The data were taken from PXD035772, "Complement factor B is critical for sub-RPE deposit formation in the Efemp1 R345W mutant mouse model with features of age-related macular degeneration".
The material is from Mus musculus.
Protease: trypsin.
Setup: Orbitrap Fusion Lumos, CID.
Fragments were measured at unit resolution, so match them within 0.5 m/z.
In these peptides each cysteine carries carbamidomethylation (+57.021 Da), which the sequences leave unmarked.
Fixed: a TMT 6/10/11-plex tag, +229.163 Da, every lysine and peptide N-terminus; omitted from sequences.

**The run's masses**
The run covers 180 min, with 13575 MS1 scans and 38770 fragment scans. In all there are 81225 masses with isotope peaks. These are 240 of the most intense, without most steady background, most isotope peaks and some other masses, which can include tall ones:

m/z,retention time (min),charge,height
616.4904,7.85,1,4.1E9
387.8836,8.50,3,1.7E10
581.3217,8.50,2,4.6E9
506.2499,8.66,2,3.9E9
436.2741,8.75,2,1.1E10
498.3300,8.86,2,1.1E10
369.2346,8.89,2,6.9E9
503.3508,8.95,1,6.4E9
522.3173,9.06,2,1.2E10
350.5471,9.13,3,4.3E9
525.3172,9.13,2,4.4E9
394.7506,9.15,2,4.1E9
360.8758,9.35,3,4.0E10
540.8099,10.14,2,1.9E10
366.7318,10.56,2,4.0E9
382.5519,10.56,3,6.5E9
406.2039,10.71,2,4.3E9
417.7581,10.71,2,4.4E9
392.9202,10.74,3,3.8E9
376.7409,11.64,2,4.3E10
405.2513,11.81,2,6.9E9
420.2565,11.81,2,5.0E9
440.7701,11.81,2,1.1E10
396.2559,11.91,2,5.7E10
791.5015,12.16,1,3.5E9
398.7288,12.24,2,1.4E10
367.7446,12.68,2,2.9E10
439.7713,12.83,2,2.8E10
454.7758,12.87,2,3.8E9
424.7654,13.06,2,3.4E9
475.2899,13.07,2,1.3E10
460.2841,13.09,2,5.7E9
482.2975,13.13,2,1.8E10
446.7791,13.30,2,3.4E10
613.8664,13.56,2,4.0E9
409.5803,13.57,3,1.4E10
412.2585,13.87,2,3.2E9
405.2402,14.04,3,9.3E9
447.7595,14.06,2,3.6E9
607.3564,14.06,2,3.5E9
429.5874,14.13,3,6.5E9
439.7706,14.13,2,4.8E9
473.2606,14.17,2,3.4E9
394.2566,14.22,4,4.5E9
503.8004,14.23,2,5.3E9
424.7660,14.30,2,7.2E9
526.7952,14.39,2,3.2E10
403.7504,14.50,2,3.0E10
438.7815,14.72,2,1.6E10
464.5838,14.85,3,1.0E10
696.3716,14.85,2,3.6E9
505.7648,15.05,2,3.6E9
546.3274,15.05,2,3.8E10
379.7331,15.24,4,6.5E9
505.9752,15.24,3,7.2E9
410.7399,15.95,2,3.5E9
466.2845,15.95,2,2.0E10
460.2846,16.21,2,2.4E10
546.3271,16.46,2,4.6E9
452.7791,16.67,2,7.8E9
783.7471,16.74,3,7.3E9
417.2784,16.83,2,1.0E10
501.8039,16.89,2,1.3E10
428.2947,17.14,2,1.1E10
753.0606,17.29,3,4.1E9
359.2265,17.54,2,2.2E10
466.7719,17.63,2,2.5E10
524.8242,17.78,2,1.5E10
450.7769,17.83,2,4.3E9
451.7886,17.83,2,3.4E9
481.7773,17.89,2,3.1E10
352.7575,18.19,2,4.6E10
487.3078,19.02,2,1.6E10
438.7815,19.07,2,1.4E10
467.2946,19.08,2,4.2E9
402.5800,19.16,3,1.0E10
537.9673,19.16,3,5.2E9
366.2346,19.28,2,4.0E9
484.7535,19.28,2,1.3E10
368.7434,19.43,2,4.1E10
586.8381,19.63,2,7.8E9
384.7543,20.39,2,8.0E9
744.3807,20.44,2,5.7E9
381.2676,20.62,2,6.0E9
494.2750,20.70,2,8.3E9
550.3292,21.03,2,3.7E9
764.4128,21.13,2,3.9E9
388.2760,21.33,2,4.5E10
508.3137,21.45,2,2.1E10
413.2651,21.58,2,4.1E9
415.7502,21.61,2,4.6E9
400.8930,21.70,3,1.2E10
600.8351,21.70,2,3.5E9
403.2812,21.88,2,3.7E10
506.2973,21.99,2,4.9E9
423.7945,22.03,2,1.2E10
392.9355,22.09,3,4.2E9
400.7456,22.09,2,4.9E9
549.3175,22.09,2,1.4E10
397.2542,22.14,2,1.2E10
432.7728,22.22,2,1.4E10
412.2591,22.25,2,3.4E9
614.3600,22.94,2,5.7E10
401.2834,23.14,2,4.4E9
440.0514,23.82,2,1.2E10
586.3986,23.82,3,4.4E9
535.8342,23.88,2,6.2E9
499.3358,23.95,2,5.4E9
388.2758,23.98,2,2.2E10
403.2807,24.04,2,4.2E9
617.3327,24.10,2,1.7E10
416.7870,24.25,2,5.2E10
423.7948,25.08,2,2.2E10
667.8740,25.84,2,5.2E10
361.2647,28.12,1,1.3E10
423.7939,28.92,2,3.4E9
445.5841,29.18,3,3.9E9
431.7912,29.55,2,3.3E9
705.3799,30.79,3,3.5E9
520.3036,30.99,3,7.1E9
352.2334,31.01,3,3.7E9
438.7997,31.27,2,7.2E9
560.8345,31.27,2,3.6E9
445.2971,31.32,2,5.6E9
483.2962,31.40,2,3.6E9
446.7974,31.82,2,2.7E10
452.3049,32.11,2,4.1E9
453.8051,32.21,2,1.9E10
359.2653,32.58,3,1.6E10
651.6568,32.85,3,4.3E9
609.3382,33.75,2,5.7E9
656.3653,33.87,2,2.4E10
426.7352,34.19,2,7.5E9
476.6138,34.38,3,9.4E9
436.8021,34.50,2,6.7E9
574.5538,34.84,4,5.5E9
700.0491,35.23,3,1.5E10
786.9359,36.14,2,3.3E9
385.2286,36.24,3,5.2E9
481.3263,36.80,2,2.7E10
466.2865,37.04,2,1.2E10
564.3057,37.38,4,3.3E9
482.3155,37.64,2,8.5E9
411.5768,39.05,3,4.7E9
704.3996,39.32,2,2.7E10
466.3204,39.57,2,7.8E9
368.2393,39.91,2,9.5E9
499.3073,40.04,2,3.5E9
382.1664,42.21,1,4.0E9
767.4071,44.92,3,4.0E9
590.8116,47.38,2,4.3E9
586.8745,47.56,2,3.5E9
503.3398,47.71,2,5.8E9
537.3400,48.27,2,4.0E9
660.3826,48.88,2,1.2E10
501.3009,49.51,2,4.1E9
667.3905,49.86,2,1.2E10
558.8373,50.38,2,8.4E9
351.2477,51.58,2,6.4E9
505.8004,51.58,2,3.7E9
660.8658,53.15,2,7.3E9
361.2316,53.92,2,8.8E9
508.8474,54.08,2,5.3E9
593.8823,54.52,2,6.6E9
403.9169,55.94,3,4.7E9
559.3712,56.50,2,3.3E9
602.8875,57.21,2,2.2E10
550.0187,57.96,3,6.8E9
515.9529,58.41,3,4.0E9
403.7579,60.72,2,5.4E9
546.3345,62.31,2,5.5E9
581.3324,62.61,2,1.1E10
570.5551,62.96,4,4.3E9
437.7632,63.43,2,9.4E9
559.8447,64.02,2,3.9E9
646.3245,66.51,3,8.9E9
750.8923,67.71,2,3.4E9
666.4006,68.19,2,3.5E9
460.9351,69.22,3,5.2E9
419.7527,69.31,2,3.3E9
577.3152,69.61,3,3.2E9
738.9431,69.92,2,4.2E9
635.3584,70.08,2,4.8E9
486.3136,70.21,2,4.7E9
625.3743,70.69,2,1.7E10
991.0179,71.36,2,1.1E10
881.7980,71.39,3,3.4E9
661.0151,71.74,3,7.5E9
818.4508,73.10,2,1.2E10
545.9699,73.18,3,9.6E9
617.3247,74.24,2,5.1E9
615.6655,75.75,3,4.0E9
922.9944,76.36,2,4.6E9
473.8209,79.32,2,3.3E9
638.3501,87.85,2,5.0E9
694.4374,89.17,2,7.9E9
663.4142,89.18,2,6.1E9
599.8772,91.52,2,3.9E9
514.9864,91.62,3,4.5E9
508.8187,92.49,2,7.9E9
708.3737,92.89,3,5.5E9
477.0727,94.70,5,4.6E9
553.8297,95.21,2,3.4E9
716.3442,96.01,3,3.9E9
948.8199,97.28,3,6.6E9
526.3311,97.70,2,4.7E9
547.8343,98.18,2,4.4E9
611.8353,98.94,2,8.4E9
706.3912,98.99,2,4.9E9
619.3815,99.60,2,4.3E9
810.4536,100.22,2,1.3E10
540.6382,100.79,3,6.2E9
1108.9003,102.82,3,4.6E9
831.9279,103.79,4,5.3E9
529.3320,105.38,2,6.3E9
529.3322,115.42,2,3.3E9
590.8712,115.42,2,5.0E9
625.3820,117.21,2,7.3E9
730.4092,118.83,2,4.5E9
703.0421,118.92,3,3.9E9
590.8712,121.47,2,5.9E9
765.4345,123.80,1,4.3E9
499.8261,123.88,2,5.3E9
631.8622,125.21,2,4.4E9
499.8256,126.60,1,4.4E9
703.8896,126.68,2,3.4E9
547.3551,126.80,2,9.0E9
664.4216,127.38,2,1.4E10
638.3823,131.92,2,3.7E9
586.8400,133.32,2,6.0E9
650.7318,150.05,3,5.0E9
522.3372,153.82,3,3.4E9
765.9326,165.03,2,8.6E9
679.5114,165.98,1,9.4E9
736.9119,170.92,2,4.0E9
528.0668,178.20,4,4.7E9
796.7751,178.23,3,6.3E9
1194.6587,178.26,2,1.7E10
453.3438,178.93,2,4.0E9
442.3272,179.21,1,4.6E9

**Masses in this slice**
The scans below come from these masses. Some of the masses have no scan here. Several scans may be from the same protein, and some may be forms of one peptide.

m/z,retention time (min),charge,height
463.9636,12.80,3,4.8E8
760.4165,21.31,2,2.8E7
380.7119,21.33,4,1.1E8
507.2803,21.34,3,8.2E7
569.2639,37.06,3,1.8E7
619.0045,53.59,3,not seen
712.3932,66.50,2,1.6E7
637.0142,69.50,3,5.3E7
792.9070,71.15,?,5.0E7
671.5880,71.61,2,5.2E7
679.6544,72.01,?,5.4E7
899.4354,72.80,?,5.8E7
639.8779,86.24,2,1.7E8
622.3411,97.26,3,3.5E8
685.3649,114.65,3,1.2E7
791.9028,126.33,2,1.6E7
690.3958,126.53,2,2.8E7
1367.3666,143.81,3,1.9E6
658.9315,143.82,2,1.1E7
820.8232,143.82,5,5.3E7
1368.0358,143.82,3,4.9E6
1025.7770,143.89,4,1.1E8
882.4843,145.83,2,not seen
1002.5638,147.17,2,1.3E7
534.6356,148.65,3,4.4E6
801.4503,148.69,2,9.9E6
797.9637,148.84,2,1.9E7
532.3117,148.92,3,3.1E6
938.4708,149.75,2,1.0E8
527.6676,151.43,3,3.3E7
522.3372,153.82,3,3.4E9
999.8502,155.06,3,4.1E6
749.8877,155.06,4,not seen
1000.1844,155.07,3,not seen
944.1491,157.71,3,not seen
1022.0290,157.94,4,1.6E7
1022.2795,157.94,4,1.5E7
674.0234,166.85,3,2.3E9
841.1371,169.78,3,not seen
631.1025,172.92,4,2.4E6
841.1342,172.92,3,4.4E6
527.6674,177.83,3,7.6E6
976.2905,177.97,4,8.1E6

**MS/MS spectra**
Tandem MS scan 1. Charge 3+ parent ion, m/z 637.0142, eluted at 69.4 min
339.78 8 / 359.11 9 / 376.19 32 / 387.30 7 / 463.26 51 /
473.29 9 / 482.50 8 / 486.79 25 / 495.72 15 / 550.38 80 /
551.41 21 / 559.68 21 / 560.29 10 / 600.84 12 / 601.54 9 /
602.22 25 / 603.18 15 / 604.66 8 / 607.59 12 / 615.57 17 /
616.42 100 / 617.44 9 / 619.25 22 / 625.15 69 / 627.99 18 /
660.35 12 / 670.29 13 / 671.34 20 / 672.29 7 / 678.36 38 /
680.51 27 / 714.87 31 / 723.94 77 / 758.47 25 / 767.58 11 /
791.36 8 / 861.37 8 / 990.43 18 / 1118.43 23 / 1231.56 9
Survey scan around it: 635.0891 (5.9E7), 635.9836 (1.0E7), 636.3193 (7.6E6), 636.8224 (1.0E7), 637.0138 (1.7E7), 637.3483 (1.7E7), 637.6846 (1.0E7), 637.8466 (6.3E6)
Interpreted peaks:
- y4++, 339.78
- b1+, 359.11
- y1+, 376.19
- y5-H2O++, 387.30
- y2+, 463.26
- b7-H2O++, 486.79
- b7++, 495.72
- y3+, 550.38
- y3+ iso1, 551.41
- b8++, 559.68
- b9++, 616.42
- y4-H2O+, 660.35
- b10-H2O++, 671.34
- y4+, 678.36
- b10++, 680.51
- b11-H2O++, 714.87
- b11++, 723.94
- b12-H2O++, 758.47
- b12++, 767.58
- y5+, 791.36
- b6+, 861.37
- b7+, 990.43
- b8+, 1118.43
- b9+, 1231.56
Rank 1: EISSNTEQLQSSK
Reliability: very high
Protein: Keratin, type I cytoskeletal 12 (Krt12, Q64291) (or a close relative)

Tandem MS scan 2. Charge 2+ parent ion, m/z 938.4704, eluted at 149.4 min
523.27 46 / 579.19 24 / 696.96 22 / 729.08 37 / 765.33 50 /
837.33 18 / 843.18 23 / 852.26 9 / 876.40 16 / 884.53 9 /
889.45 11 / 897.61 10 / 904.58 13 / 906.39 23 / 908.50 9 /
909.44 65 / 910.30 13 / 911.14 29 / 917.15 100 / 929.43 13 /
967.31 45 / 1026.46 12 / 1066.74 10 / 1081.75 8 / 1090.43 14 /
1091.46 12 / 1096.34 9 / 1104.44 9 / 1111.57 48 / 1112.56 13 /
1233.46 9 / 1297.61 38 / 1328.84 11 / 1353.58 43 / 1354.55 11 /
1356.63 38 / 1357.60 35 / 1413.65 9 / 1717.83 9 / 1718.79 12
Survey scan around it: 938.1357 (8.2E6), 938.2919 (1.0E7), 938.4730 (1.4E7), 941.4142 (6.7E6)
Interpreted peaks:
- y2+, 523.27
- b3+, 579.19
- b5+, 765.33
- b6+, 852.26
- y6+, 909.44
- y6+ iso1, 910.30
- precursor-H2O++, 929.43
- b7+, 967.31
- y8+, 1111.57
- y8+ iso1, 1112.56
- y10+, 1297.61
- b11+, 1353.58
- b11+ iso1, 1354.55
Rank 1: SFDAN(deam)SDGTLDFK
Reliability: low
Protein: Recoverin (Rcvrn, P34057), if the peptide is right

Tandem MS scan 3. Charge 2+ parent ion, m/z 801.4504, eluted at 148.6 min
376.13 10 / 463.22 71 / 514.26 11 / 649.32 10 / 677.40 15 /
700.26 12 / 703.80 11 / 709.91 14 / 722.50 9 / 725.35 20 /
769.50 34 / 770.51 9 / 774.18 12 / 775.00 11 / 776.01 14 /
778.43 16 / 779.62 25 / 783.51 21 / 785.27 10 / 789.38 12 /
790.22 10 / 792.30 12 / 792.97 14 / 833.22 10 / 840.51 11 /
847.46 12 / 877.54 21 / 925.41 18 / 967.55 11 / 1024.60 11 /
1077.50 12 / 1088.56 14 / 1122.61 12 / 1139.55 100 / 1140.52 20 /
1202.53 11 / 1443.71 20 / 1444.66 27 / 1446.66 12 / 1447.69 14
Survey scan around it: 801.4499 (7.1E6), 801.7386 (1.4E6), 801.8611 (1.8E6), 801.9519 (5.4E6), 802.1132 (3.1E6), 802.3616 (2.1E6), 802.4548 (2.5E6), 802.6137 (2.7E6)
Interpreted peaks:
- y1+, 376.13
- y2+, 463.22
- b3+, 514.26
- a4+, 649.32
- b4+, 677.40
- y4+, 725.35
- b5+, 778.43
- precursor-H2O++, 792.30
- b6+, 877.54
- y6+, 925.41
- b7+, 1024.60
- y7+, 1088.56
- b8-NH3+, 1122.61
- b8+, 1139.55
- b8+ iso1, 1140.52
- y8+, 1202.53
Rank 1: GLNYTVFDSK
Reliability: very high
Protein: Dynein axonemal assembly factor 10 (Dnaaf10, Q8BGF3)

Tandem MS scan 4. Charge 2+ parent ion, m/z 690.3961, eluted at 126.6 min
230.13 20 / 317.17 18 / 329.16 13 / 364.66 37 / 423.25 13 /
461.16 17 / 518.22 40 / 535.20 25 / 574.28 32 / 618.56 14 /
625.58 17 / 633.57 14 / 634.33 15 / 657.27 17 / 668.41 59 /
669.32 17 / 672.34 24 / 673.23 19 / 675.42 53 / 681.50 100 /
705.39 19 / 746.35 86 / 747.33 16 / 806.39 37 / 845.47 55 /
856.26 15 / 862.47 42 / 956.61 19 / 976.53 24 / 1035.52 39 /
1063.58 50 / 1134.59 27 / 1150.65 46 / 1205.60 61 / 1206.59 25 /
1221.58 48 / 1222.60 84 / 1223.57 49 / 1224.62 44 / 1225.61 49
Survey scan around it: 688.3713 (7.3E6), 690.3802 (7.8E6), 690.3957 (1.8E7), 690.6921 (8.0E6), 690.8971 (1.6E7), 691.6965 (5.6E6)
Interpreted peaks:
- b1+, 317.17
- b3+, 461.16
- y4+, 535.20
- b4+, 574.28
- y5+, 634.33
- b5-H2O+, 657.27
- b5+, 675.42
- precursor-H2O++, 681.50
- y6+, 705.39
- b6+, 746.35
- b6+ iso1, 747.33
- y7+, 806.39
- b7+, 845.47
- y9+, 976.53
- b8+, 1035.52
- y10+, 1063.58
- b9+, 1134.59
- b10+, 1205.60
- b10+ iso1, 1206.59
Rank 1: SSGLTAVW(kyn)VAR
Reliability: high
Protein: Coatomer subunit alpha (Copa, Q8CIE6)

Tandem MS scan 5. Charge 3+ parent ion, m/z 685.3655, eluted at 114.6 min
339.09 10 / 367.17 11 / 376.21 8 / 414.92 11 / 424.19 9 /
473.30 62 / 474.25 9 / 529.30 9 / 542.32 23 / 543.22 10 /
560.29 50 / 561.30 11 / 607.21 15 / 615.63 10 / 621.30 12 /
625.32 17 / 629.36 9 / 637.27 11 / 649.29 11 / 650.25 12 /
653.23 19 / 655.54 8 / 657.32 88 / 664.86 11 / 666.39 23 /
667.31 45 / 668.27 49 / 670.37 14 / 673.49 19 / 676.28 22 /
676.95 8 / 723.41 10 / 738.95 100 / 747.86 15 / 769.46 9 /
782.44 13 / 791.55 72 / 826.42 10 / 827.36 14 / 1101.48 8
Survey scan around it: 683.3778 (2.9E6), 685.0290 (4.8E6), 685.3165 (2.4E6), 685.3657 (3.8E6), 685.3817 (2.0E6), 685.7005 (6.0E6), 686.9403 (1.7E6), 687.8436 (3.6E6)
Interpreted peaks:
- y1+, 376.21
- y2+ or b2+, 473.30
- y3-H2O+ or b9-H2O++, 542.32
- y3+, 560.29
- y3+ iso1, 561.30
- b11-H2O++, 657.32
- b11++, 666.39
- y10++, 670.37
- y4+, 723.41
- b12-H2O++, 738.95
- b12++, 747.86
- b13-H2O++ or y13-H2O++, 782.44
- y13++ or b13++, 791.55
- b9+, 1101.48
Rank 1: NENGALSSVETYSPK
Reliability: high
Protein: Kelch-like protein 36 (Klhl36, Q8R124)

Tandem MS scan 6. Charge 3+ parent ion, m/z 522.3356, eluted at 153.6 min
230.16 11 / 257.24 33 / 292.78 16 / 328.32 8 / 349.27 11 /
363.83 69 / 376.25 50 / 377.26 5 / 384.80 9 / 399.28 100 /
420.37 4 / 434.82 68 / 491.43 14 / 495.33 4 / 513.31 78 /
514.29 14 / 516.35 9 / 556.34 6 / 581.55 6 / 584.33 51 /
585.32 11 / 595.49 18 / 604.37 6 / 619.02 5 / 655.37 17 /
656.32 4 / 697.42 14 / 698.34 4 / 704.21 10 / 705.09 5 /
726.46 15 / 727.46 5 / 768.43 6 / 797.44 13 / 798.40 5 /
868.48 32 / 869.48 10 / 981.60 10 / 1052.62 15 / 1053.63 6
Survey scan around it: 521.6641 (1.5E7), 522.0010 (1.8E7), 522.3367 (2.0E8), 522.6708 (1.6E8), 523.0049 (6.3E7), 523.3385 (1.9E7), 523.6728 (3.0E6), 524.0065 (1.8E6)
Interpreted peaks:
- y2++, 257.24
- y3++, 292.78
- b5++, 328.32
- y4++, 349.27
- b6++, 363.83
- y1+, 376.25
- y1+ iso1, 377.26
- y5++, 384.80
- b7++, 399.28
- y6++, 420.37
- b8++, 434.82
- b9++, 491.43
- y2-H2O+, 495.33
- y2+, 513.31
- y2+ iso1, 514.29
- precursor-H2O+++, 516.35
- b4+, 556.34
- y3+, 584.33
- y3+ iso1, 585.32
- b11++, 595.49
- y11++, 619.02
- b5+, 655.37
- b5+ iso1, 656.32
- y4+, 697.42
- y4+ iso1, 698.34
- b6+, 726.46
- b6+ iso1, 727.46
- y5+, 768.43
- b7+, 797.44
- b7+ iso1, 798.40
- b8+, 868.48
- b8+ iso1, 869.48
- b9+, 981.60
- b10+, 1052.62
- b10+ iso1, 1053.63
Rank 1: VVAGVAAALAHK
Reliability: very high
Protein: Beta-globin (Hbb-bs, A8DUK4)

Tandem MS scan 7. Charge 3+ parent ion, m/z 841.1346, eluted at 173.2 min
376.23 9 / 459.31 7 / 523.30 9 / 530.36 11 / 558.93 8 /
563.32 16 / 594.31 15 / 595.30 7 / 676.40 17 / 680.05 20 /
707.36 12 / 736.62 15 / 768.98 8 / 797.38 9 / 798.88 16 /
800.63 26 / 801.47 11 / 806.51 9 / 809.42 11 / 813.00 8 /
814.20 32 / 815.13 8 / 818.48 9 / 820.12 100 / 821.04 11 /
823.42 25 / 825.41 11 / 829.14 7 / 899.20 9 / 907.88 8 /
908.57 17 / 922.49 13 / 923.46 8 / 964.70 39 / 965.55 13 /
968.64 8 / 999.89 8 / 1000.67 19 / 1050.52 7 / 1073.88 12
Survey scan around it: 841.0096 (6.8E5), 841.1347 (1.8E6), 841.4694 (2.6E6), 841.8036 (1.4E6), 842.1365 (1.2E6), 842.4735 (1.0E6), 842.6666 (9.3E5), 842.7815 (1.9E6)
Interpreted peaks:
- y1+, 376.23
- y2+, 523.30
- b7++, 558.93
- y3+, 594.31
- y3+ iso1, 595.30
- b9++, 680.05
- y4+, 707.36
- b10++, 736.62
- b11++, 800.63
- y5-NH3+, 818.48
- b13++, 907.88
- y6+, 922.49
- y6+ iso1, 923.46
- b14++, 964.70
- b15++, 999.89
- y7+, 1050.52
- b16++, 1073.88
Rank 1: RM(ox)VQNLEIELQSQLAM(ox)K
Reliability: high
Protein: Keratin, type I cytoskeletal 12 (Krt12, Q64291) (or a close relative)

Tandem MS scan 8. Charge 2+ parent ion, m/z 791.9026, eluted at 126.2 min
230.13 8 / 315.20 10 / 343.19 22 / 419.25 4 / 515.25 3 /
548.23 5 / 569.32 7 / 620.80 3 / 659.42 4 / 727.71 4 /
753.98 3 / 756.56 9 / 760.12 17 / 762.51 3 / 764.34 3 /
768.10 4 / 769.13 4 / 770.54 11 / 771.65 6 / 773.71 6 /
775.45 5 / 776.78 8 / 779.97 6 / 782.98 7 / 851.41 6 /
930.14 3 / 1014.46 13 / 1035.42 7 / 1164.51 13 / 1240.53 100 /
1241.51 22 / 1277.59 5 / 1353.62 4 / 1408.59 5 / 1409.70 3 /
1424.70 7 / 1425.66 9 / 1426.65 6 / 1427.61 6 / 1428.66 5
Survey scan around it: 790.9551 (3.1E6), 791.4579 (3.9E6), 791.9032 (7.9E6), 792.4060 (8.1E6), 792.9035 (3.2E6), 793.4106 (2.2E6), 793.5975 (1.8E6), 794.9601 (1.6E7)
Interpreted peaks:
- a1+, 315.20
- b1+, 343.19
- y3+, 419.25
- y4+, 548.23
- b3+, 569.32
- y10++, 620.80
- y5-H2O+, 659.42
- y6+, 764.34
- precursor-H2O++, 782.98
- y7+, 851.41
- y8+, 1014.46
- b7+, 1035.42
- b8+, 1164.51
- y10+, 1240.53
- y10+ iso1, 1241.51
- b9+, 1277.59
- b10+, 1408.59
- b10+ iso1, 1409.70
Rank 1: LPEYSSEEIMR
Reliability: very high
Protein: E3 ubiquitin-protein ligase HECTD1 (Hectd1, Q69ZR2)

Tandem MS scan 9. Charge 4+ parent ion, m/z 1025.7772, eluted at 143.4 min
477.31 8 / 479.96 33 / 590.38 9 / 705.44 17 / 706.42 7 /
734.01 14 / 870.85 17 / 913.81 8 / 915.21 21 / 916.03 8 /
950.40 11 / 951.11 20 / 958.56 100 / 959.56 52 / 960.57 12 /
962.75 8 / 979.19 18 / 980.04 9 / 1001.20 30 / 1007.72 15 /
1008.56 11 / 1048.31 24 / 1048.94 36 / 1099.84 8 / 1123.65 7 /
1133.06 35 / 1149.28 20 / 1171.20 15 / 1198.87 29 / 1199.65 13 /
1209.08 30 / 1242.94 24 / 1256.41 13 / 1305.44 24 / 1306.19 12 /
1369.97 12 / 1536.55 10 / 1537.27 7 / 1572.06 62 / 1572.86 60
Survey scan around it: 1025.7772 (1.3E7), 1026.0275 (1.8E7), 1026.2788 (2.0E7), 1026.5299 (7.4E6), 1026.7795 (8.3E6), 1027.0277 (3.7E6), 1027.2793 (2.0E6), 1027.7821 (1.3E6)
Interpreted peaks:
- y2+, 477.31
- y7++, 479.96
- y3+, 590.38
- y4+, 705.44
- y4+ iso1, 706.42
- b8++, 734.01
- b20+++, 870.85
- b21+++, 913.81
- b11++, 915.21
- b12++ or b4-NH3+, 950.40
- y7+, 958.56
- y7+ iso1, 959.56
- b22+++, 962.75
- b13++, 979.19
- b23+++, 1001.20
- b14++, 1007.72
- b25+++, 1048.31
- b27+++, 1099.84
- b17++, 1149.28
- b29+++, 1171.20
- b18++, 1198.87
- b20++, 1305.44
- b21++, 1369.97
- b24++, 1536.55
- b25++, 1572.06
Rank 1: KNHEEELQSFQAGGPGEVNVEM(ox)DAAPGVDLTK
Reliability: very high
Protein: Keratin, type I cytoskeletal 12 (Krt12, Q64291) (or a close relative)

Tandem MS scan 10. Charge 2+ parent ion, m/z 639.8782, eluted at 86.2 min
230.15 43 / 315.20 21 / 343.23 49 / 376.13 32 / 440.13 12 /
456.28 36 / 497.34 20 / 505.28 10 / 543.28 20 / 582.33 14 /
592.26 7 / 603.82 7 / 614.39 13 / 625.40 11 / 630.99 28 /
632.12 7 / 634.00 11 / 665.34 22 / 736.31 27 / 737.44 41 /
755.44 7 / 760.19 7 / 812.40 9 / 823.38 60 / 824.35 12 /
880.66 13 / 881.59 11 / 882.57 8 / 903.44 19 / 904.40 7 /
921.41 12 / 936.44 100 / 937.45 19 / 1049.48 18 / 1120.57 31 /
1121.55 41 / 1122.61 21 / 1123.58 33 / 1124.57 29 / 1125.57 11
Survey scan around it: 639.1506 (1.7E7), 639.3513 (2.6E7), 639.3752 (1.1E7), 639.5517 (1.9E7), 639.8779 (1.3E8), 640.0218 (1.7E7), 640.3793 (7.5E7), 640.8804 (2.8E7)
Interpreted peaks:
- a1+, 315.20
- b1+, 343.23
- y1+, 376.13
- b2+, 456.28
- y2+, 505.28
- b3+, 543.28
- b4+, 614.39
- precursor-H2O++, 630.99
- y3+, 665.34
- y4+, 736.31
- y5+, 823.38
- y5+ iso1, 824.35
- b6+, 903.44
- b6+ iso1, 904.40
- y6+, 936.44
- y6+ iso1, 937.45
Rank 1: ILSACEK
Reliability: very high
Protein: Coatomer subunit alpha (Copa, Q8CIE6)

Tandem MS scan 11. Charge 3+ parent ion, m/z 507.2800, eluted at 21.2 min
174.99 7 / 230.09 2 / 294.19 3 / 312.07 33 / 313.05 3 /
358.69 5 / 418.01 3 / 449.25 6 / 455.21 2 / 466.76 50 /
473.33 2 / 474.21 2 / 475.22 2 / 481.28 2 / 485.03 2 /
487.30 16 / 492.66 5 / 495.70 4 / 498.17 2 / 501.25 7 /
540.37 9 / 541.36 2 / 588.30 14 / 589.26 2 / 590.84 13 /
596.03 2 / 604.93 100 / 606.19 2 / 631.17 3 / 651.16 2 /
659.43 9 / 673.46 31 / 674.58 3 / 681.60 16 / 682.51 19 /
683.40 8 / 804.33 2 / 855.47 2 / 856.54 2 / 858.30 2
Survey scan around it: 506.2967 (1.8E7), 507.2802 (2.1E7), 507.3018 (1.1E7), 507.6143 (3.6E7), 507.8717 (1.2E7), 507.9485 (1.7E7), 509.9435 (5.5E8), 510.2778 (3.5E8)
Interpreted peaks:
- y1+, 174.99
- y2+, 312.07
- b2++, 358.69
- b4++, 466.76
- b5++, 540.37
- y4+, 588.30
- y4+ iso1, 589.26
- b6++, 604.93
- b7++, 673.46
- y6+, 804.33
Rank 1: KETDFEHR
Reliability: very high
Protein: ATP-dependent 6-phosphofructokinase, liver type (Pfkl, P12382)

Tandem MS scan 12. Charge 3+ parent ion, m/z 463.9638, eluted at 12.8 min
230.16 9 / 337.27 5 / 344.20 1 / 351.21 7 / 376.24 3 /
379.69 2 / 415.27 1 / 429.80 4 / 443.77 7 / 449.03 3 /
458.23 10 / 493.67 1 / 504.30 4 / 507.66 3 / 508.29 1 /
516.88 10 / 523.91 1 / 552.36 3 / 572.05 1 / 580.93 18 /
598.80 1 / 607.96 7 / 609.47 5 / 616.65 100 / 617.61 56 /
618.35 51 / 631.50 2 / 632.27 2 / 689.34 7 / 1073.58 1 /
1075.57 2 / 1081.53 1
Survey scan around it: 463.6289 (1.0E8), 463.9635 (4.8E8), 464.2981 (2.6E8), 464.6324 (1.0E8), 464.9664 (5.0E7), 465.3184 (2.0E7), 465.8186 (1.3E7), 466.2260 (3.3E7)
Interpreted peaks:
- b3++, 351.21
- y1+, 376.24
- b4++, 379.69
- b5++, 443.77
- precursor-H2O+++, 458.23
- y2+, 504.30
- b6++, 507.66
- y6++, 552.36
- a2+, 616.65
- y4+, 689.34
Rank 1: GKGGQQK
Reliability: high
Protein: RIKEN cDNA 5430401F13 gene (5430401F13Rik, E9Q328)

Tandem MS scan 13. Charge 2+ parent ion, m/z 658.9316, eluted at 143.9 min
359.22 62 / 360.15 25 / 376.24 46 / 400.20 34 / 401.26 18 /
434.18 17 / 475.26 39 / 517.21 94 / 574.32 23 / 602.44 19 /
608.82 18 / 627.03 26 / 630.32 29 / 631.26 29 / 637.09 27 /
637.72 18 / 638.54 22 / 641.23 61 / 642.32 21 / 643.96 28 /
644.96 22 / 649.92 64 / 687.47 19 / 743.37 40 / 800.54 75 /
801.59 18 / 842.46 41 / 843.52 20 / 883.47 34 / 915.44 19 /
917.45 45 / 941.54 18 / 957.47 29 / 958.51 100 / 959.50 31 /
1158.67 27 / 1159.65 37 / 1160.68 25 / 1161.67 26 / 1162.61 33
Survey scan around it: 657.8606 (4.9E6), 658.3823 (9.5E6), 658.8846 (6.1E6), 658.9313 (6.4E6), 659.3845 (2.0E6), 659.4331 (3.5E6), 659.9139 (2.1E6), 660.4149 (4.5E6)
Interpreted peaks:
- y1-NH3+, 359.22
- y1+, 376.24
- y2+, 475.26
- b3+, 517.21
- y3+, 574.32
- b4+, 630.32
- precursor-H2O++, 649.92
- y4+, 687.47
- b5+, 743.37
- y5+, 800.54
- y5+ iso1, 801.59
- b6+, 842.46
- b6+ iso1, 843.52
- y6+, 915.44
- b7+, 941.54
Rank 1: TADLLVVK
Reliability: very high
Protein: Sodium-dependent noradrenaline transporter (Slc6a2, O55192)

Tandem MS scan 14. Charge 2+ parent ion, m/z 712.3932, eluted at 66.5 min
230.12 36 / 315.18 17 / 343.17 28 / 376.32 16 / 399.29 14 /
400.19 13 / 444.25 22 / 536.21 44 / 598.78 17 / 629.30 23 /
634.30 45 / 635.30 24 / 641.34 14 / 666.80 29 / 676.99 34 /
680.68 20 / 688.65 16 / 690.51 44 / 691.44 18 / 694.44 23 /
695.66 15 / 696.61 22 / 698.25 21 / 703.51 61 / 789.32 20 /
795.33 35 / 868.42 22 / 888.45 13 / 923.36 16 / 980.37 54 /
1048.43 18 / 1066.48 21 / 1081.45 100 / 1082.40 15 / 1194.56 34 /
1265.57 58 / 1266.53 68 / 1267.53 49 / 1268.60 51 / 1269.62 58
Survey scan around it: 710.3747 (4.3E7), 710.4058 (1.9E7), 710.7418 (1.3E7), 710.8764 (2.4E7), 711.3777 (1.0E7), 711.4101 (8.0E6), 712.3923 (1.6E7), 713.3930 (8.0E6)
Interpreted peaks:
- a1+, 315.18
- b1+, 343.17
- y1+, 376.32
- b2+, 444.25
- y2+, 536.21
- b4+, 629.30
- y3+, 635.30
- precursor-H2O++, 703.51
- b5+, 789.32
- y4+, 795.33
- b6+, 888.45
- y5+, 923.36
- y6+, 980.37
- b7+, 1048.43
- y7+, 1081.45
- y7+ iso1, 1082.40
Rank 1: LTGQCVCK
Reliability: very high
Protein: Laminin subunit beta-3 (Lamb3, Q61087)

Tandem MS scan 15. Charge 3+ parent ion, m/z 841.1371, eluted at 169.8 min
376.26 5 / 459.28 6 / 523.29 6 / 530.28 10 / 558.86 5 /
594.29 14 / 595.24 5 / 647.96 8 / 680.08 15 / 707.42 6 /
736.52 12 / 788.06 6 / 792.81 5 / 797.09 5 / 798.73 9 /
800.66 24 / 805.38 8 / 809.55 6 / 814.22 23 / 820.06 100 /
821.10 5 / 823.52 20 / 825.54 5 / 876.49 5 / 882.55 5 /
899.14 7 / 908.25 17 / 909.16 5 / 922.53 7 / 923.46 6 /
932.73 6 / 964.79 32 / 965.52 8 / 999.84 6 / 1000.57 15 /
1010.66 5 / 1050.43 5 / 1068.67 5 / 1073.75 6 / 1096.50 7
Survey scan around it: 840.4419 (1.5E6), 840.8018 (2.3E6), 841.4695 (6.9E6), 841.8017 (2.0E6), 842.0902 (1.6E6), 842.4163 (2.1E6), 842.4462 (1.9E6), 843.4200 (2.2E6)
Same precursor as scan 7, but 3 min earlier. Recurring here: that scan's b14++, b16++, y1+, y2+, y3+, y4+, y6+ and y7+.
Interpreted peaks:
- y1+, 376.26
- y2+, 523.29
- b7++, 558.86
- y3+, 594.29
- y3+ iso1, 595.24
- b9++, 680.08
- y4+, 707.42
- b10++, 736.52
- b11++, 800.66
- b13++, 908.25
- y6+, 922.53
- y6+ iso1, 923.46
- b14++, 964.79
- y7+, 1050.43
- y16++, 1068.67
- b16++, 1073.75
Rank 1: RM(ox)VQNLEIELQSQLAM(ox)K
Reliability: moderate
Protein: Keratin, type I cytoskeletal 12 (Krt12, Q64291) (or a close relative), if the peptide is right

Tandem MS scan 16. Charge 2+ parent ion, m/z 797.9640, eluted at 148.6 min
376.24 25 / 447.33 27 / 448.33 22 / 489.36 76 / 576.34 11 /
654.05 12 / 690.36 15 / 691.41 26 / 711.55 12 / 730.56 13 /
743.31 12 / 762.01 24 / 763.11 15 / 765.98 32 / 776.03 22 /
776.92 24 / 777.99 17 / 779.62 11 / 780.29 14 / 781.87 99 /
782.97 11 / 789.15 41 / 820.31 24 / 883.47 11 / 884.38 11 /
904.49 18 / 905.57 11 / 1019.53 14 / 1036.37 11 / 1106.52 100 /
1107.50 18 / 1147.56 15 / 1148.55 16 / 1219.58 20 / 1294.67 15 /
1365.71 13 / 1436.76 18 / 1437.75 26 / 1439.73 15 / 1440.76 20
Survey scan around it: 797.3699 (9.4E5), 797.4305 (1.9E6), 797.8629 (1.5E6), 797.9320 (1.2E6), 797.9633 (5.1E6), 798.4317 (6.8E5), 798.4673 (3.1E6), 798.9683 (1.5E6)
Interpreted peaks:
- y1+, 376.24
- y2+, 489.36
- b3+, 576.34
- b4+, 690.36
- y4+, 691.41
- precursor-H2O++, 789.15
- b6+, 904.49
- y6+, 905.57
- y7+, 1019.53
- b8+, 1106.52
- b8+ iso1, 1107.50
- y8+, 1147.56
- b9+, 1219.58
- y9+, 1294.67
Rank 1: AFQNTLSDLK
Reliability: very high
Protein: Aldo-keto reductase family 1 member B7 (Akr1b7, P21300)

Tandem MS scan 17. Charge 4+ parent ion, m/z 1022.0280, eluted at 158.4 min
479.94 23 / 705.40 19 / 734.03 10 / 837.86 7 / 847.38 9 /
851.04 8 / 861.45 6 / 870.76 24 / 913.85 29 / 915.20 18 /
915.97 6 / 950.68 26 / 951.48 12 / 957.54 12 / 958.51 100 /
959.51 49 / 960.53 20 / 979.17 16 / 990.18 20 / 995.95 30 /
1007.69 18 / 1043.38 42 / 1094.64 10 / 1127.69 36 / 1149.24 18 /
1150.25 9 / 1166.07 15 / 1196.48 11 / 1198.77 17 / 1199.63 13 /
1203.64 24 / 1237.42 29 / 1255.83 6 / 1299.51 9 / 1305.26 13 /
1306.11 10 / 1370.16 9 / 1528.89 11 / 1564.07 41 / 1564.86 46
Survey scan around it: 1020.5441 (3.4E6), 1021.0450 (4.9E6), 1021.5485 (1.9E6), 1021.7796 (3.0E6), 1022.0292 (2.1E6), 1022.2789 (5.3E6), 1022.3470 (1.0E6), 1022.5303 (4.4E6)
Interpreted peaks:
- y7++, 479.94
- y4+, 705.40
- b8++, 734.03
- b19+++, 837.86
- b10++, 851.04
- y6+, 861.45
- b20+++, 870.76
- b21+++, 913.85
- b11++, 915.20
- b22+++, 957.54
- y7+, 958.51
- y7+ iso1, 959.51
- b13++ or y17-NH3++, 979.17
- b14++, 1007.69
- b28+++, 1127.69
- b17++, 1149.24
- b18++, 1198.77
- b30+++, 1203.64
- b19++, 1255.83
- b20++, 1305.26
- b21++, 1370.16
- b25++, 1564.07
Rank 1: KNHEEELQSFQAGGPGEVNVEMDAAPGVDLTK as its M+1 isotope
Reliability: high
Protein: Keratin, type I cytoskeletal 12 (Krt12, Q64291) (or a close relative)

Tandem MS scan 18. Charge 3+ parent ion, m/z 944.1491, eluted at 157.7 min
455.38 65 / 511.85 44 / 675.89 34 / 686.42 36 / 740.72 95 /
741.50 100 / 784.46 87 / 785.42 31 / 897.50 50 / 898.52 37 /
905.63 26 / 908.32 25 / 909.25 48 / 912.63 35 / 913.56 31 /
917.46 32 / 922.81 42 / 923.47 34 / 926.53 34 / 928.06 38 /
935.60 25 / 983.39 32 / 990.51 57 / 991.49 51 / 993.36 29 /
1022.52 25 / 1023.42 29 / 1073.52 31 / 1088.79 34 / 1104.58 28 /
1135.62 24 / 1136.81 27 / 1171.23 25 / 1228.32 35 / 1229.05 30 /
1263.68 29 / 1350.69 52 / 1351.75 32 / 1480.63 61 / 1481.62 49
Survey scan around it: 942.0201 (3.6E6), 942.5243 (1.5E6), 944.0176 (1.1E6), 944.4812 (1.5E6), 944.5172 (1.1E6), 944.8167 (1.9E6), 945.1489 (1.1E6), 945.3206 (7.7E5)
Interpreted peaks:
- b7++, 455.38
- b8++, 511.85
- b11++, 675.89
- y4+, 686.42
- y10++, 740.72
- y11++, 784.46
- y6+, 993.36
- b8+, 1022.52
- b9+, 1135.62
- b19++, 1171.23
- b20++, 1228.32
- b10+, 1263.68
- b11+, 1350.69
- b11+ iso1, 1351.75
- y10+, 1480.63
- y10+ iso1, 1481.62
Rank 1: GHSEVVAILQSPGDW(diox)M(ox)CPVNK
Reliability: very low
Competing matches: GHSEVVAILQSP(ox)GDW(diox)MCPVNK [very low]
Too few site-determining ions to place the modification firmly.
Protein: E3 ubiquitin-protein ligase HECTD1 (Hectd1, Q69ZR2), if the peptide is right

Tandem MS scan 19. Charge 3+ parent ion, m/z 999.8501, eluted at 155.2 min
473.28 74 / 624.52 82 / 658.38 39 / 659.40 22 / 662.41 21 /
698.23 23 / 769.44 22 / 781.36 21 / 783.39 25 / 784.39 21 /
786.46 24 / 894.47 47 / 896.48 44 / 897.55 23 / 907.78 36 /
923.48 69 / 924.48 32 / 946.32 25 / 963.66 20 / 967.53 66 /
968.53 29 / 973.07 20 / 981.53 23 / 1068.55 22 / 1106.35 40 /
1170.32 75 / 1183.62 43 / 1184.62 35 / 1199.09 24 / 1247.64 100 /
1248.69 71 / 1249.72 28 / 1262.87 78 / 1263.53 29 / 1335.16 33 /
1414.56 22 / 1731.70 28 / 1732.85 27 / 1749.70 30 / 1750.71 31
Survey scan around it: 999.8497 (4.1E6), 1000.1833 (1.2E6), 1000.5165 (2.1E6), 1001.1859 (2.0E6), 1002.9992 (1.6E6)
Interpreted peaks:
- y2+, 473.28
- y9++, 624.52
- y4+, 658.38
- y4+ iso1, 659.40
- y5-NH3+, 769.44
- b4+, 783.39
- y5+, 786.46
- b5+, 896.48
- b5+ iso1, 897.55
- y14++, 907.78
- y6+, 923.48
- y6+ iso1, 924.48
- b6+, 967.53
- b6+ iso1, 968.53
- b7+, 1068.55
- b17++, 1106.35
- b18++, 1170.32
- b8+, 1183.62
- b8+ iso1, 1184.62
- y9+, 1247.64
- y9+ iso1, 1248.69
- b20++, 1262.87
- b10+, 1414.56
- b13-H2O+, 1731.70
- b13-H2O+ iso1, 1732.85
- b13+, 1749.70
- b13+ iso1, 1750.71
Rank 1: VYQYLATDCASTFPQVHQGQPK as its M+1 isotope
Reliability: high
Protein: Laminin subunit beta-3 (Lamb3, Q61087)

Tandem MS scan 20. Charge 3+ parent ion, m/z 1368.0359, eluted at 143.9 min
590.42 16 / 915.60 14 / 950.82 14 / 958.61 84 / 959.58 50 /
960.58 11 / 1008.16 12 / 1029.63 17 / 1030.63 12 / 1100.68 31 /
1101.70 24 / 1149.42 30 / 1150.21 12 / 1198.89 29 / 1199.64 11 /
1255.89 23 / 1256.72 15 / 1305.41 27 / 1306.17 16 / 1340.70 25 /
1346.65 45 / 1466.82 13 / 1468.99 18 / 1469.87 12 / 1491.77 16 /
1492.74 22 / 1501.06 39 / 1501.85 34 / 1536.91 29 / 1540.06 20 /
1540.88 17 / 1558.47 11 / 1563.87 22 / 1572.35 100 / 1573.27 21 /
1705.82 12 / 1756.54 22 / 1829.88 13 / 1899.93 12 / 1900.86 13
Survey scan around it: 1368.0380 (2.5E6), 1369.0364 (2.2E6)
Interpreted peaks:
- y3+, 590.42
- b11++, 915.60
- y7+, 958.61
- y7+ iso1, 959.58
- b14++, 1008.16
- y8+, 1029.63
- y8+ iso1, 1030.63
- y9+, 1100.68
- y9+ iso1, 1101.70
- b17++, 1149.42
- y12+, 1491.77
- b23++, 1501.06
- b24++ or b9-H2O+, 1536.91
- y28-H2O++, 1558.47
- b25++, 1572.35
- b29++, 1756.54
- b11+, 1829.88
Rank 1: KN(deam)HEEELQSFQAGGPGEVNVEM(ox)DAAPGVDLTK as its M+1 isotope
Reliability: low
Competing matches: KNHEEELQSFQ(deam)AGGPGEVNVEM(ox)DAAPGVDLTK as its M+1 isotope [very low]; KNHEEELQ(deam)SFQAGGPGEVNVEM(ox)DAAPGVDLTK as its M+1 isotope [very low]; KNHEEELQSFQAGGPGEVN(deam)VEM(ox)DAAPGVDLTK as its M+1 isotope [very low]
Protein: Keratin, type I cytoskeletal 12 (Krt12, Q64291) (or a close relative)

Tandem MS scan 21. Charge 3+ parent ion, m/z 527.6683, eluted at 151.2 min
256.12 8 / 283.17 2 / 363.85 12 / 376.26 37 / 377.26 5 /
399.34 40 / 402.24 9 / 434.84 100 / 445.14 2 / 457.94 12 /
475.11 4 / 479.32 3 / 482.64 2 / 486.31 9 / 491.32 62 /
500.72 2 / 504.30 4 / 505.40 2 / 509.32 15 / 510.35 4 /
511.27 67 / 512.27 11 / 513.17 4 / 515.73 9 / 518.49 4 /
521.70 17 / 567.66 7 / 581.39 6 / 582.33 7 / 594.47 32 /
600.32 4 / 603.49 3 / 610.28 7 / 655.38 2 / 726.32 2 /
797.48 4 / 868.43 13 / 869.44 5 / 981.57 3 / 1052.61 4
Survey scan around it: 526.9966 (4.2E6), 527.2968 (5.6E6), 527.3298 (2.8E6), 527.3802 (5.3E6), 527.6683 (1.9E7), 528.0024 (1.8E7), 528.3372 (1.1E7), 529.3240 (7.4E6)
Compared with scan 6, this peptide measures about 16.00 Da heavier. The peaks in common include scan 6's b7+, b7++, b8+, b8++, b9+, b9++, b10+ and y1+. Shifted by that mass, divided by the ion's charge: scan 6's b11++ to 603.49, y3+ to 600.32.
Interpreted peaks:
- b6++, 363.85
- y1+, 376.26
- y1+ iso1, 377.26
- b7++, 399.34
- b8++, 434.84
- b9++, 491.32
- y2-H2O+, 511.27
- y2-H2O+ iso1, 512.27
- precursor-H2O+++, 521.70
- y3-H2O+, 582.33
- b11-H2O++, 594.47
- y3+, 600.32
- b11++, 603.49
- b5+, 655.38
- b6+, 726.32
- b7+, 797.48
- b8+, 868.43
- b8+ iso1, 869.44
- b9+, 981.57
- b10+, 1052.61
Rank 1: VVAGVAAALAH(ox)K
Reliability: high
Protein: Beta-globin (Hbb-bs, A8DUK4)

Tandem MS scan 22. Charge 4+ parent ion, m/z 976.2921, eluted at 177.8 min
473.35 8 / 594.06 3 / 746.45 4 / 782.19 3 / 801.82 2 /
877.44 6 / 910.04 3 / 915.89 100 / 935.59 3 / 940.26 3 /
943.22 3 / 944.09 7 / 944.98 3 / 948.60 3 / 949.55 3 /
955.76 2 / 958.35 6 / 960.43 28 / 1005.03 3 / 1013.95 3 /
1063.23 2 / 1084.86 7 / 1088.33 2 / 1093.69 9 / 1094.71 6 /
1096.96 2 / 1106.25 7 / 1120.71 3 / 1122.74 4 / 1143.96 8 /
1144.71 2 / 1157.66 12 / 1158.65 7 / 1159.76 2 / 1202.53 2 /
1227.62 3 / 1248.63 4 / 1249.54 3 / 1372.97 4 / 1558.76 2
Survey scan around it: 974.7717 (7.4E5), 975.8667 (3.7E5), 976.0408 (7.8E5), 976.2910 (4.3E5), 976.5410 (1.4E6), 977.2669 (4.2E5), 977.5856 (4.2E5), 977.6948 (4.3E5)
Interpreted peaks:
- y2+, 473.35
- b22+++, 915.89
- y15++, 1093.69
- y8+, 1157.66
- y8+ iso1, 1158.65
- b22++, 1372.97
- b14+, 1558.76
Rank 1: GIAVTAYSPLGSPDRPYAKPEDPVVM(ox)EIPK as its M+1 isotope
Reliability: low
Competing matches: GIAVTAYSPLGSPDRPYAKPEDP(ox)VVMEIPK as its M+1 isotope [very low]
Too few site-determining ions to place the modification firmly.
Protein: Aldo-keto reductase family 1 member B7 (Akr1b7, P21300), if the peptide is right

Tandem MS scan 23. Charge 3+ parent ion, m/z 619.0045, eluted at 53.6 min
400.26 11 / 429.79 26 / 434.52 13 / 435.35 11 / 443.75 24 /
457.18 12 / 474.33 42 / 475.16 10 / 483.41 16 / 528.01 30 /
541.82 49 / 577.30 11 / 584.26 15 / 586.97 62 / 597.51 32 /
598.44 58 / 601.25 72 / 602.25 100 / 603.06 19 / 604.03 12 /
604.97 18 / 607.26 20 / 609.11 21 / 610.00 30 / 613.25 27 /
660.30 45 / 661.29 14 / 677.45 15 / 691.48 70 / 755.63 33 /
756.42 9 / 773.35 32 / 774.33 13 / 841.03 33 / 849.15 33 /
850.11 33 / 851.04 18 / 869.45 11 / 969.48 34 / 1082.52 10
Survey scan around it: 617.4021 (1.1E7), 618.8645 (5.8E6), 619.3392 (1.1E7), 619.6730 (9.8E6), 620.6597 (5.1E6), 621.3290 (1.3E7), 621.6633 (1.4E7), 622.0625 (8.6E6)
Interpreted peaks:
- b5++, 400.26
- b6++, 443.75
- y4-NH3+, 457.18
- y4+, 474.33
- y4+ iso1, 475.16
- b8++, 541.82
- b9++, 598.44
- precursor-H2O+++, 613.25
- y6+, 660.30
- y6+ iso1, 661.29
- b11++, 691.48
- b12++, 755.63
- y7+, 773.35
- y7+ iso1, 774.33
- b14++, 841.03
- b6-NH3+, 869.45
- y9+, 969.48
- b8+, 1082.52
Rank 1: DRLGQSPVLGEQGNR
Reliability: very high
Protein: Laminin subunit beta-3 (Lamb3, Q61087)

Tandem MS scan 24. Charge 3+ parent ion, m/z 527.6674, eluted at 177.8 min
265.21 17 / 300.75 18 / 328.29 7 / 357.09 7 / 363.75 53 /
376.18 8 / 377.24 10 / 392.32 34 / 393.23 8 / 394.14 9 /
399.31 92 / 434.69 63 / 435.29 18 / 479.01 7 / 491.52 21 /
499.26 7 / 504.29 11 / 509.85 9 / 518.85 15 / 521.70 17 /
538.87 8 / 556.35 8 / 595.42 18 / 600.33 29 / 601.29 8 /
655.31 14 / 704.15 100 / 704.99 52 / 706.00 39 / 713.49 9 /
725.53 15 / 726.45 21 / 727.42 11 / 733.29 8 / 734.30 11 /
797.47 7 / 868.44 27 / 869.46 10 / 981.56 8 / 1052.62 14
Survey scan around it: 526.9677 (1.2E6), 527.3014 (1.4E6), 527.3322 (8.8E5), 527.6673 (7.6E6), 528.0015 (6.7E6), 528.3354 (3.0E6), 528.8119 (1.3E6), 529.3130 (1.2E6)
The same precursor as scan 21, but 27 min later. Shared peaks include that scan's b7++, b8+, b8++, b9+, b9++, b10+, y1+ and y3+.
Interpreted peaks:
- y2++, 265.21
- y3++, 300.75
- b5++, 328.29
- y4++, 357.09
- b6++, 363.75
- y1+, 376.18
- b7++, 399.31
- b8++, 434.69
- b9++, 491.52
- b3+, 499.26
- precursor-H2O+++, 521.70
- b4+, 556.35
- y3+, 600.33
- y3+ iso1, 601.29
- b5+, 655.31
- y4+, 713.49
- b6+, 726.45
- b6+ iso1, 727.42
- b7+, 797.47
- b8+, 868.44
- b8+ iso1, 869.46
- b9+, 981.56
- b10+, 1052.62
Rank 1: VVAGVAAALAH(ox)K
Reliability: high
Protein: Beta-globin (Hbb-bs, A8DUK4)

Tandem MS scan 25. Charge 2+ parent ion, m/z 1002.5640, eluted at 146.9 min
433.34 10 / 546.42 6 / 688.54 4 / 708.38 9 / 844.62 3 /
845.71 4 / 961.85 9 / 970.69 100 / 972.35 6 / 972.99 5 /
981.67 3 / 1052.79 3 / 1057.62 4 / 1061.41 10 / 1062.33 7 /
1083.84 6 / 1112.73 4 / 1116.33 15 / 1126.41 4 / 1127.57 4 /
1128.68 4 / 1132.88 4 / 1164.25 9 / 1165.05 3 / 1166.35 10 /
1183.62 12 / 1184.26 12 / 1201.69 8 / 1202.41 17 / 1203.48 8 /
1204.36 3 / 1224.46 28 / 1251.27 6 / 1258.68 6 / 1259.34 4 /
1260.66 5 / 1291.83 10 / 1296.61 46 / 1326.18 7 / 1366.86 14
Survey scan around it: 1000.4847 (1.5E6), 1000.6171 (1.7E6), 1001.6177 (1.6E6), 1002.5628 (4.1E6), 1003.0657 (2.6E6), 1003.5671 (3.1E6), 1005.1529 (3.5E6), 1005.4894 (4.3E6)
Interpreted peaks:
- y4+, 688.54
- y13++, 844.62
Rank 1: SPSAQLM(ox)EQVAQLK
Reliability: low
Protein: Dynactin subunit 1 (Dctn1, O08788), if the peptide is right

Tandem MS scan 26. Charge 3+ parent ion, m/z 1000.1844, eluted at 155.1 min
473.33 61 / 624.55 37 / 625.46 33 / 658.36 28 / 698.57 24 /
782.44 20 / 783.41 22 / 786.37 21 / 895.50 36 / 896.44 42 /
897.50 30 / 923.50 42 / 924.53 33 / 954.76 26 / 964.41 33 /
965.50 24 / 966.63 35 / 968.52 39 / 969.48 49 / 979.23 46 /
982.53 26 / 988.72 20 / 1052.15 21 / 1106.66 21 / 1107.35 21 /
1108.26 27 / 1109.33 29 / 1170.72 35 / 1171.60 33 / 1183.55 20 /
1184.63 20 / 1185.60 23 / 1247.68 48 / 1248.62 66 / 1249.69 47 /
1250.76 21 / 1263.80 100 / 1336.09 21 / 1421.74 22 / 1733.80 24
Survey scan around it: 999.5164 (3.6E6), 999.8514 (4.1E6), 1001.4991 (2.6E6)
Interpreted peaks:
- y2+, 473.33
- y9++, 624.55
- y4+, 658.36
- b4+, 783.41
- y5+, 786.37
- b5+, 896.44
- b5+ iso1, 897.50
- y6+, 923.50
- b15-H2O++, 979.23
- y18++, 1107.35
- b8+, 1183.55
- y9+, 1247.68
Rank 1: VYQYLATDCASTFPQVHQGQPK as its M+2 isotope
Reliability: moderate
Competing matches: VYQYLATDCASTFPQ(deam)VHQGQPK as its M+1 isotope [very low]; VYQ(deam)YLATDCASTFPQVHQGQPK as its M+1 isotope [very low]
The 1 Da shift has two readings: isotope or deamidation.
Protein: Laminin subunit beta-3 (Lamb3, Q61087)

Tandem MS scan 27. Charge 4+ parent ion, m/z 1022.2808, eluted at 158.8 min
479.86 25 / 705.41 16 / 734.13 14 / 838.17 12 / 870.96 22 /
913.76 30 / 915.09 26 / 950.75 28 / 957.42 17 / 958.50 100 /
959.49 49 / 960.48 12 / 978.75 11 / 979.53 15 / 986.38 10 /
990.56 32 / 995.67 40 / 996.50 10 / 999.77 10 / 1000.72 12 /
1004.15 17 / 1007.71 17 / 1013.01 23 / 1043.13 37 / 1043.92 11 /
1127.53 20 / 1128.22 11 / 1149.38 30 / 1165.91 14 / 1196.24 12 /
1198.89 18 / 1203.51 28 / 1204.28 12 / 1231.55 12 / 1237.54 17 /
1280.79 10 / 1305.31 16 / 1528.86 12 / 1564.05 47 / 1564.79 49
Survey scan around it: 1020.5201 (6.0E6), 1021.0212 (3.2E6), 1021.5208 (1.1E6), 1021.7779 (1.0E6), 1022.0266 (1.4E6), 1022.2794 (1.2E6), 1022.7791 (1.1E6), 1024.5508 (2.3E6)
Interpreted peaks:
- y7++, 479.86
- y4+, 705.41
- b8++, 734.13
- b21+++, 913.76
- b11++, 915.09
- b22+++, 957.42
- y7+, 958.50
- y7+ iso1, 959.49
- b23+++, 995.67
- b14++, 1007.71
- b25+++, 1043.13
- b28+++, 1127.53
- b17++, 1149.38
- b29+++, 1165.91
- b18++, 1198.89
- b30+++, 1203.51
- b20++, 1305.31
- b25++, 1564.05
Rank 1: KNHEEELQSFQAGGPGEVNVEMDAAPGVDLTK as its M+2 isotope
Reliability: high
Protein: Keratin, type I cytoskeletal 12 (Krt12, Q64291) (or a close relative)

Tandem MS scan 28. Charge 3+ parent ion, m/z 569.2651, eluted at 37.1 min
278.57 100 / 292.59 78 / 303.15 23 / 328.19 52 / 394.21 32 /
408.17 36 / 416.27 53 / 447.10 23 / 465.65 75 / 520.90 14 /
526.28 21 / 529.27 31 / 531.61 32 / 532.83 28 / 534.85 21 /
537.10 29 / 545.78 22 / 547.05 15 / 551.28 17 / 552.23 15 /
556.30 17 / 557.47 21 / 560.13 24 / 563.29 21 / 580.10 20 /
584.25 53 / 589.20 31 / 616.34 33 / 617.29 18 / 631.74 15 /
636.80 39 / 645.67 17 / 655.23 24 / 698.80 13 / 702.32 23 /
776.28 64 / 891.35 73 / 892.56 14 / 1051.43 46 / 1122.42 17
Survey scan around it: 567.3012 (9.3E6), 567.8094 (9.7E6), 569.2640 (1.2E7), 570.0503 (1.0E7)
Interpreted peaks:
- b3++, 292.59
- y3+, 303.15
- b4++, 328.19
- b5++, 408.17
- y4+, 416.27
- b2+, 447.10
- b6++, 465.65
- y9++, 526.28
- y5+, 529.27
- b7-H2O++ or b7-NH3++, 537.10
- b7++, 545.78
- a3+, 556.30
- precursor-H2O+++, 563.29
- b8-H2O++, 580.10
- b3+, 584.25
- b8++, 589.20
- y6+, 616.34
- y6+ iso1, 617.29
- b9-H2O++, 636.80
- b9++, 645.67
- b4+, 655.23
- b10++, 702.32
- y7+, 776.28
- y8+, 891.35
- y9+, 1051.43
- y10+, 1122.42
Rank 1: GCHACDCSILGAR
Reliability: very high
Protein: Laminin subunit beta-3 (Lamb3, Q61087)

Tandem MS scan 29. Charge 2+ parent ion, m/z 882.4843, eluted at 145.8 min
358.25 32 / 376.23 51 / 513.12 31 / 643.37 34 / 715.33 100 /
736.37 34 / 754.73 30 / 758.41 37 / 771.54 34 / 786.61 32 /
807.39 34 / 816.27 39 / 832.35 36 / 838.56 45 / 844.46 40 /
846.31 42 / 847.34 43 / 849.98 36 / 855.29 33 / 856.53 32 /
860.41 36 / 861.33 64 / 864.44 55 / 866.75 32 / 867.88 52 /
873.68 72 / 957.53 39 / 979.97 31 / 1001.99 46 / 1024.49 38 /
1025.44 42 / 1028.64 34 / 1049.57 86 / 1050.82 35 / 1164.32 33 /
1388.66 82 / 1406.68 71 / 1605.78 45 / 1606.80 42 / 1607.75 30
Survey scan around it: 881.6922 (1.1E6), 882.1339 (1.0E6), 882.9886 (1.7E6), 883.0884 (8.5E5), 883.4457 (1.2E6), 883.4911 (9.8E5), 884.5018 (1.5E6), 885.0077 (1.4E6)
Interpreted peaks:
- b1+, 358.25
- y1+, 376.23
- b4+, 715.33
- y4+, 736.37
- y5+, 807.39
- b5+, 844.46
- precursor-H2O++, 873.68
- b6+, 957.53
- b7+, 1028.64
- y7+, 1049.57
- b10+, 1388.66
- y10+, 1406.68
Rank 1: QLEDELATMQK
Reliability: very high
Protein: Tropomyosin alpha-3 chain (Tpm3, P21107)

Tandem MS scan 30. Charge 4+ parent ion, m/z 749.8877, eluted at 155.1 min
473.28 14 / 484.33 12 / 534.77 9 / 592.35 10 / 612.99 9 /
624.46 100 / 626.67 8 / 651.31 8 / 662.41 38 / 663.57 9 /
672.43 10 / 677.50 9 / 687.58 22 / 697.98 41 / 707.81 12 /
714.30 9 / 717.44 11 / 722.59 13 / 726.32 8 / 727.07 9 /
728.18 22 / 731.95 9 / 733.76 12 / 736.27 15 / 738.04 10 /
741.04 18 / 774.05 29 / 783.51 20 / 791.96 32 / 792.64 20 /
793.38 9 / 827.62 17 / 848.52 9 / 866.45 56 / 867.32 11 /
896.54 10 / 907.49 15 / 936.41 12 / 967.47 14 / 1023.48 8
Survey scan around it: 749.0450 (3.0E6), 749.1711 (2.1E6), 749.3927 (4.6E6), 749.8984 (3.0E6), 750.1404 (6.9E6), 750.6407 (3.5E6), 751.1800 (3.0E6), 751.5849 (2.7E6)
Interpreted peaks:
- y2+, 473.28
- a3+ or b8++, 592.35
- y9++, 624.46
- y16+++, 677.50
- y10++, 697.98
- y12++, 791.96
- y13++, 827.62
- b13-H2O++, 866.45
- b5+, 896.54
- y14++, 907.49
- b6+, 967.47
Rank 1: VYQYLATDCASTFPQVHQGQPK
Reliability: high
Protein: Laminin subunit beta-3 (Lamb3, Q61087)

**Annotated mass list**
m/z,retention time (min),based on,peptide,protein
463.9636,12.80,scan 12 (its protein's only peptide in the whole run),GKGGQQK,RIKEN cDNA 5430401F13 gene (E9Q328) (rests on one peptide)
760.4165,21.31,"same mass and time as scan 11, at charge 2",KETDFEHR,Pfkl
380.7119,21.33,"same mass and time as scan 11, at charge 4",KETDFEHR,Pfkl
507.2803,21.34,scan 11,KETDFEHR,Pfkl
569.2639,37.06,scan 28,GCHACDCSILGAR,Lamb3
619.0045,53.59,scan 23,DRLGQSPVLGEQGNR,Lamb3
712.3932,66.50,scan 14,LTGQCVCK,Lamb3
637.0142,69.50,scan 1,EISSNTEQLQSSK,Krt12 (or a close relative)
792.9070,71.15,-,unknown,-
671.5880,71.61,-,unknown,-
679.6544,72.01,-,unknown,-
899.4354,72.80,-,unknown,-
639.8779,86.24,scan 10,ILSACEK,Copa
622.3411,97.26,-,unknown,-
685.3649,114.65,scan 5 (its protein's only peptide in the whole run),NENGALSSVETYSPK,Klhl36 (rests on one peptide)
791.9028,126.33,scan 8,LPEYSSEEIMR,Hectd1
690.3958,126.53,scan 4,SSGLTAVW(kyn)VAR,Copa
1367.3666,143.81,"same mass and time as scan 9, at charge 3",KNHEEELQSFQAGGPGEVNVEM(ox)DAAPGVDLTK,Krt12 (or a close relative)
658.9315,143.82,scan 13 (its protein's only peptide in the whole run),TADLLVVK,Slc6a2 (rests on one peptide)
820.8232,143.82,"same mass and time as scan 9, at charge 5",KNHEEELQSFQAGGPGEVNVEM(ox)DAAPGVDLTK,Krt12 (or a close relative)
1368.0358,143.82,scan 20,KN(deam)HEEELQSFQAGGPGEVNVEM(ox)DAAPGVDLTK as its M+1 isotope (uncertain),Krt12 (or a close relative)
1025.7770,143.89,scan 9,KNHEEELQSFQAGGPGEVNVEM(ox)DAAPGVDLTK,Krt12 (or a close relative)
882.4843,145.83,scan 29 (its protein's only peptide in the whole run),QLEDELATMQK,Tpm3 (rests on one peptide)
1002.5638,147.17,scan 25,SPSAQLM(ox)EQVAQLK (uncertain),"Dctn1, if the peptide is right"
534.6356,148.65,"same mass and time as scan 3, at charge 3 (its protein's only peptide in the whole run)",GLNYTVFDSK,Dnaaf10 (rests on one peptide)
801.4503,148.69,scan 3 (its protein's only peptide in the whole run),GLNYTVFDSK,Dnaaf10 (rests on one peptide)
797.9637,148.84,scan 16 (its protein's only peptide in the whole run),AFQNTLSDLK,Akr1b7 (rests on one peptide)
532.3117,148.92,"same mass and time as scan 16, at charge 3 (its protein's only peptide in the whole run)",AFQNTLSDLK,Akr1b7 (rests on one peptide)
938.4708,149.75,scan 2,SFDAN(deam)SDGTLDFK (uncertain),"Rcvrn, if the peptide is right"
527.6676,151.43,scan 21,VVAGVAAALAH(ox)K,Hbb-bs
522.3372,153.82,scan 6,VVAGVAAALAHK,Hbb-bs
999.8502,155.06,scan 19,VYQYLATDCASTFPQVHQGQPK as its M+1 isotope,Lamb3
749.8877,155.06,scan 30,VYQYLATDCASTFPQVHQGQPK,Lamb3
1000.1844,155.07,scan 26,VYQYLATDCASTFPQVHQGQPK as its M+2 isotope (uncertain),Lamb3
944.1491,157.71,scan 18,GHSEVVAILQSPGDW(diox)M(ox)CPVNK (only a guess),"Hectd1, if the peptide is right"
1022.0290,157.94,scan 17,KNHEEELQSFQAGGPGEVNVEMDAAPGVDLTK as its M+1 isotope,Krt12 (or a close relative)
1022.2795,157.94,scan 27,KNHEEELQSFQAGGPGEVNVEMDAAPGVDLTK as its M+2 isotope,Krt12 (or a close relative)
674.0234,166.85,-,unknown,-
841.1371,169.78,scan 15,RM(ox)VQNLEIELQSQLAM(ox)K (uncertain),"Krt12 (or a close relative), if the peptide is right"
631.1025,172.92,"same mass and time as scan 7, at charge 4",RM(ox)VQNLEIELQSQLAM(ox)K,Krt12 (or a close relative)
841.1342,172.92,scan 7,RM(ox)VQNLEIELQSQLAM(ox)K,Krt12 (or a close relative)
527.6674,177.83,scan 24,VVAGVAAALAH(ox)K,Hbb-bs
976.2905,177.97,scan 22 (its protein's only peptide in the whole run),GIAVTAYSPLGSPDRPYAKPEDPVVM(ox)EIPK as its M+1 isotope (only a guess),"Akr1b7, if the peptide is right (rests on one peptide)"

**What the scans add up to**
- Scans 1, 7, 9, 17, 20 and 27: 3 peptides of Keratin, type I cytoskeletal 12 (Krt12, Q64291). These scans cover residues 258-289, 323-335 and 343-359 of its 487 residues. Scan 15 may belong here too.
- Scans 4 and 10: 2 peptides of Coatomer subunit alpha (Copa, Q8CIE6). These scans cover residues 413-423 and 1144-1150 of its 1224 residues.
- Scans 14, 19, 23, 26, 28 and 30: 4 peptides of Laminin subunit beta-3 (Lamb3, Q61087). These scans cover residues 145-166, 392-399, 424-436 and 1086-1100 of its 1168 residues.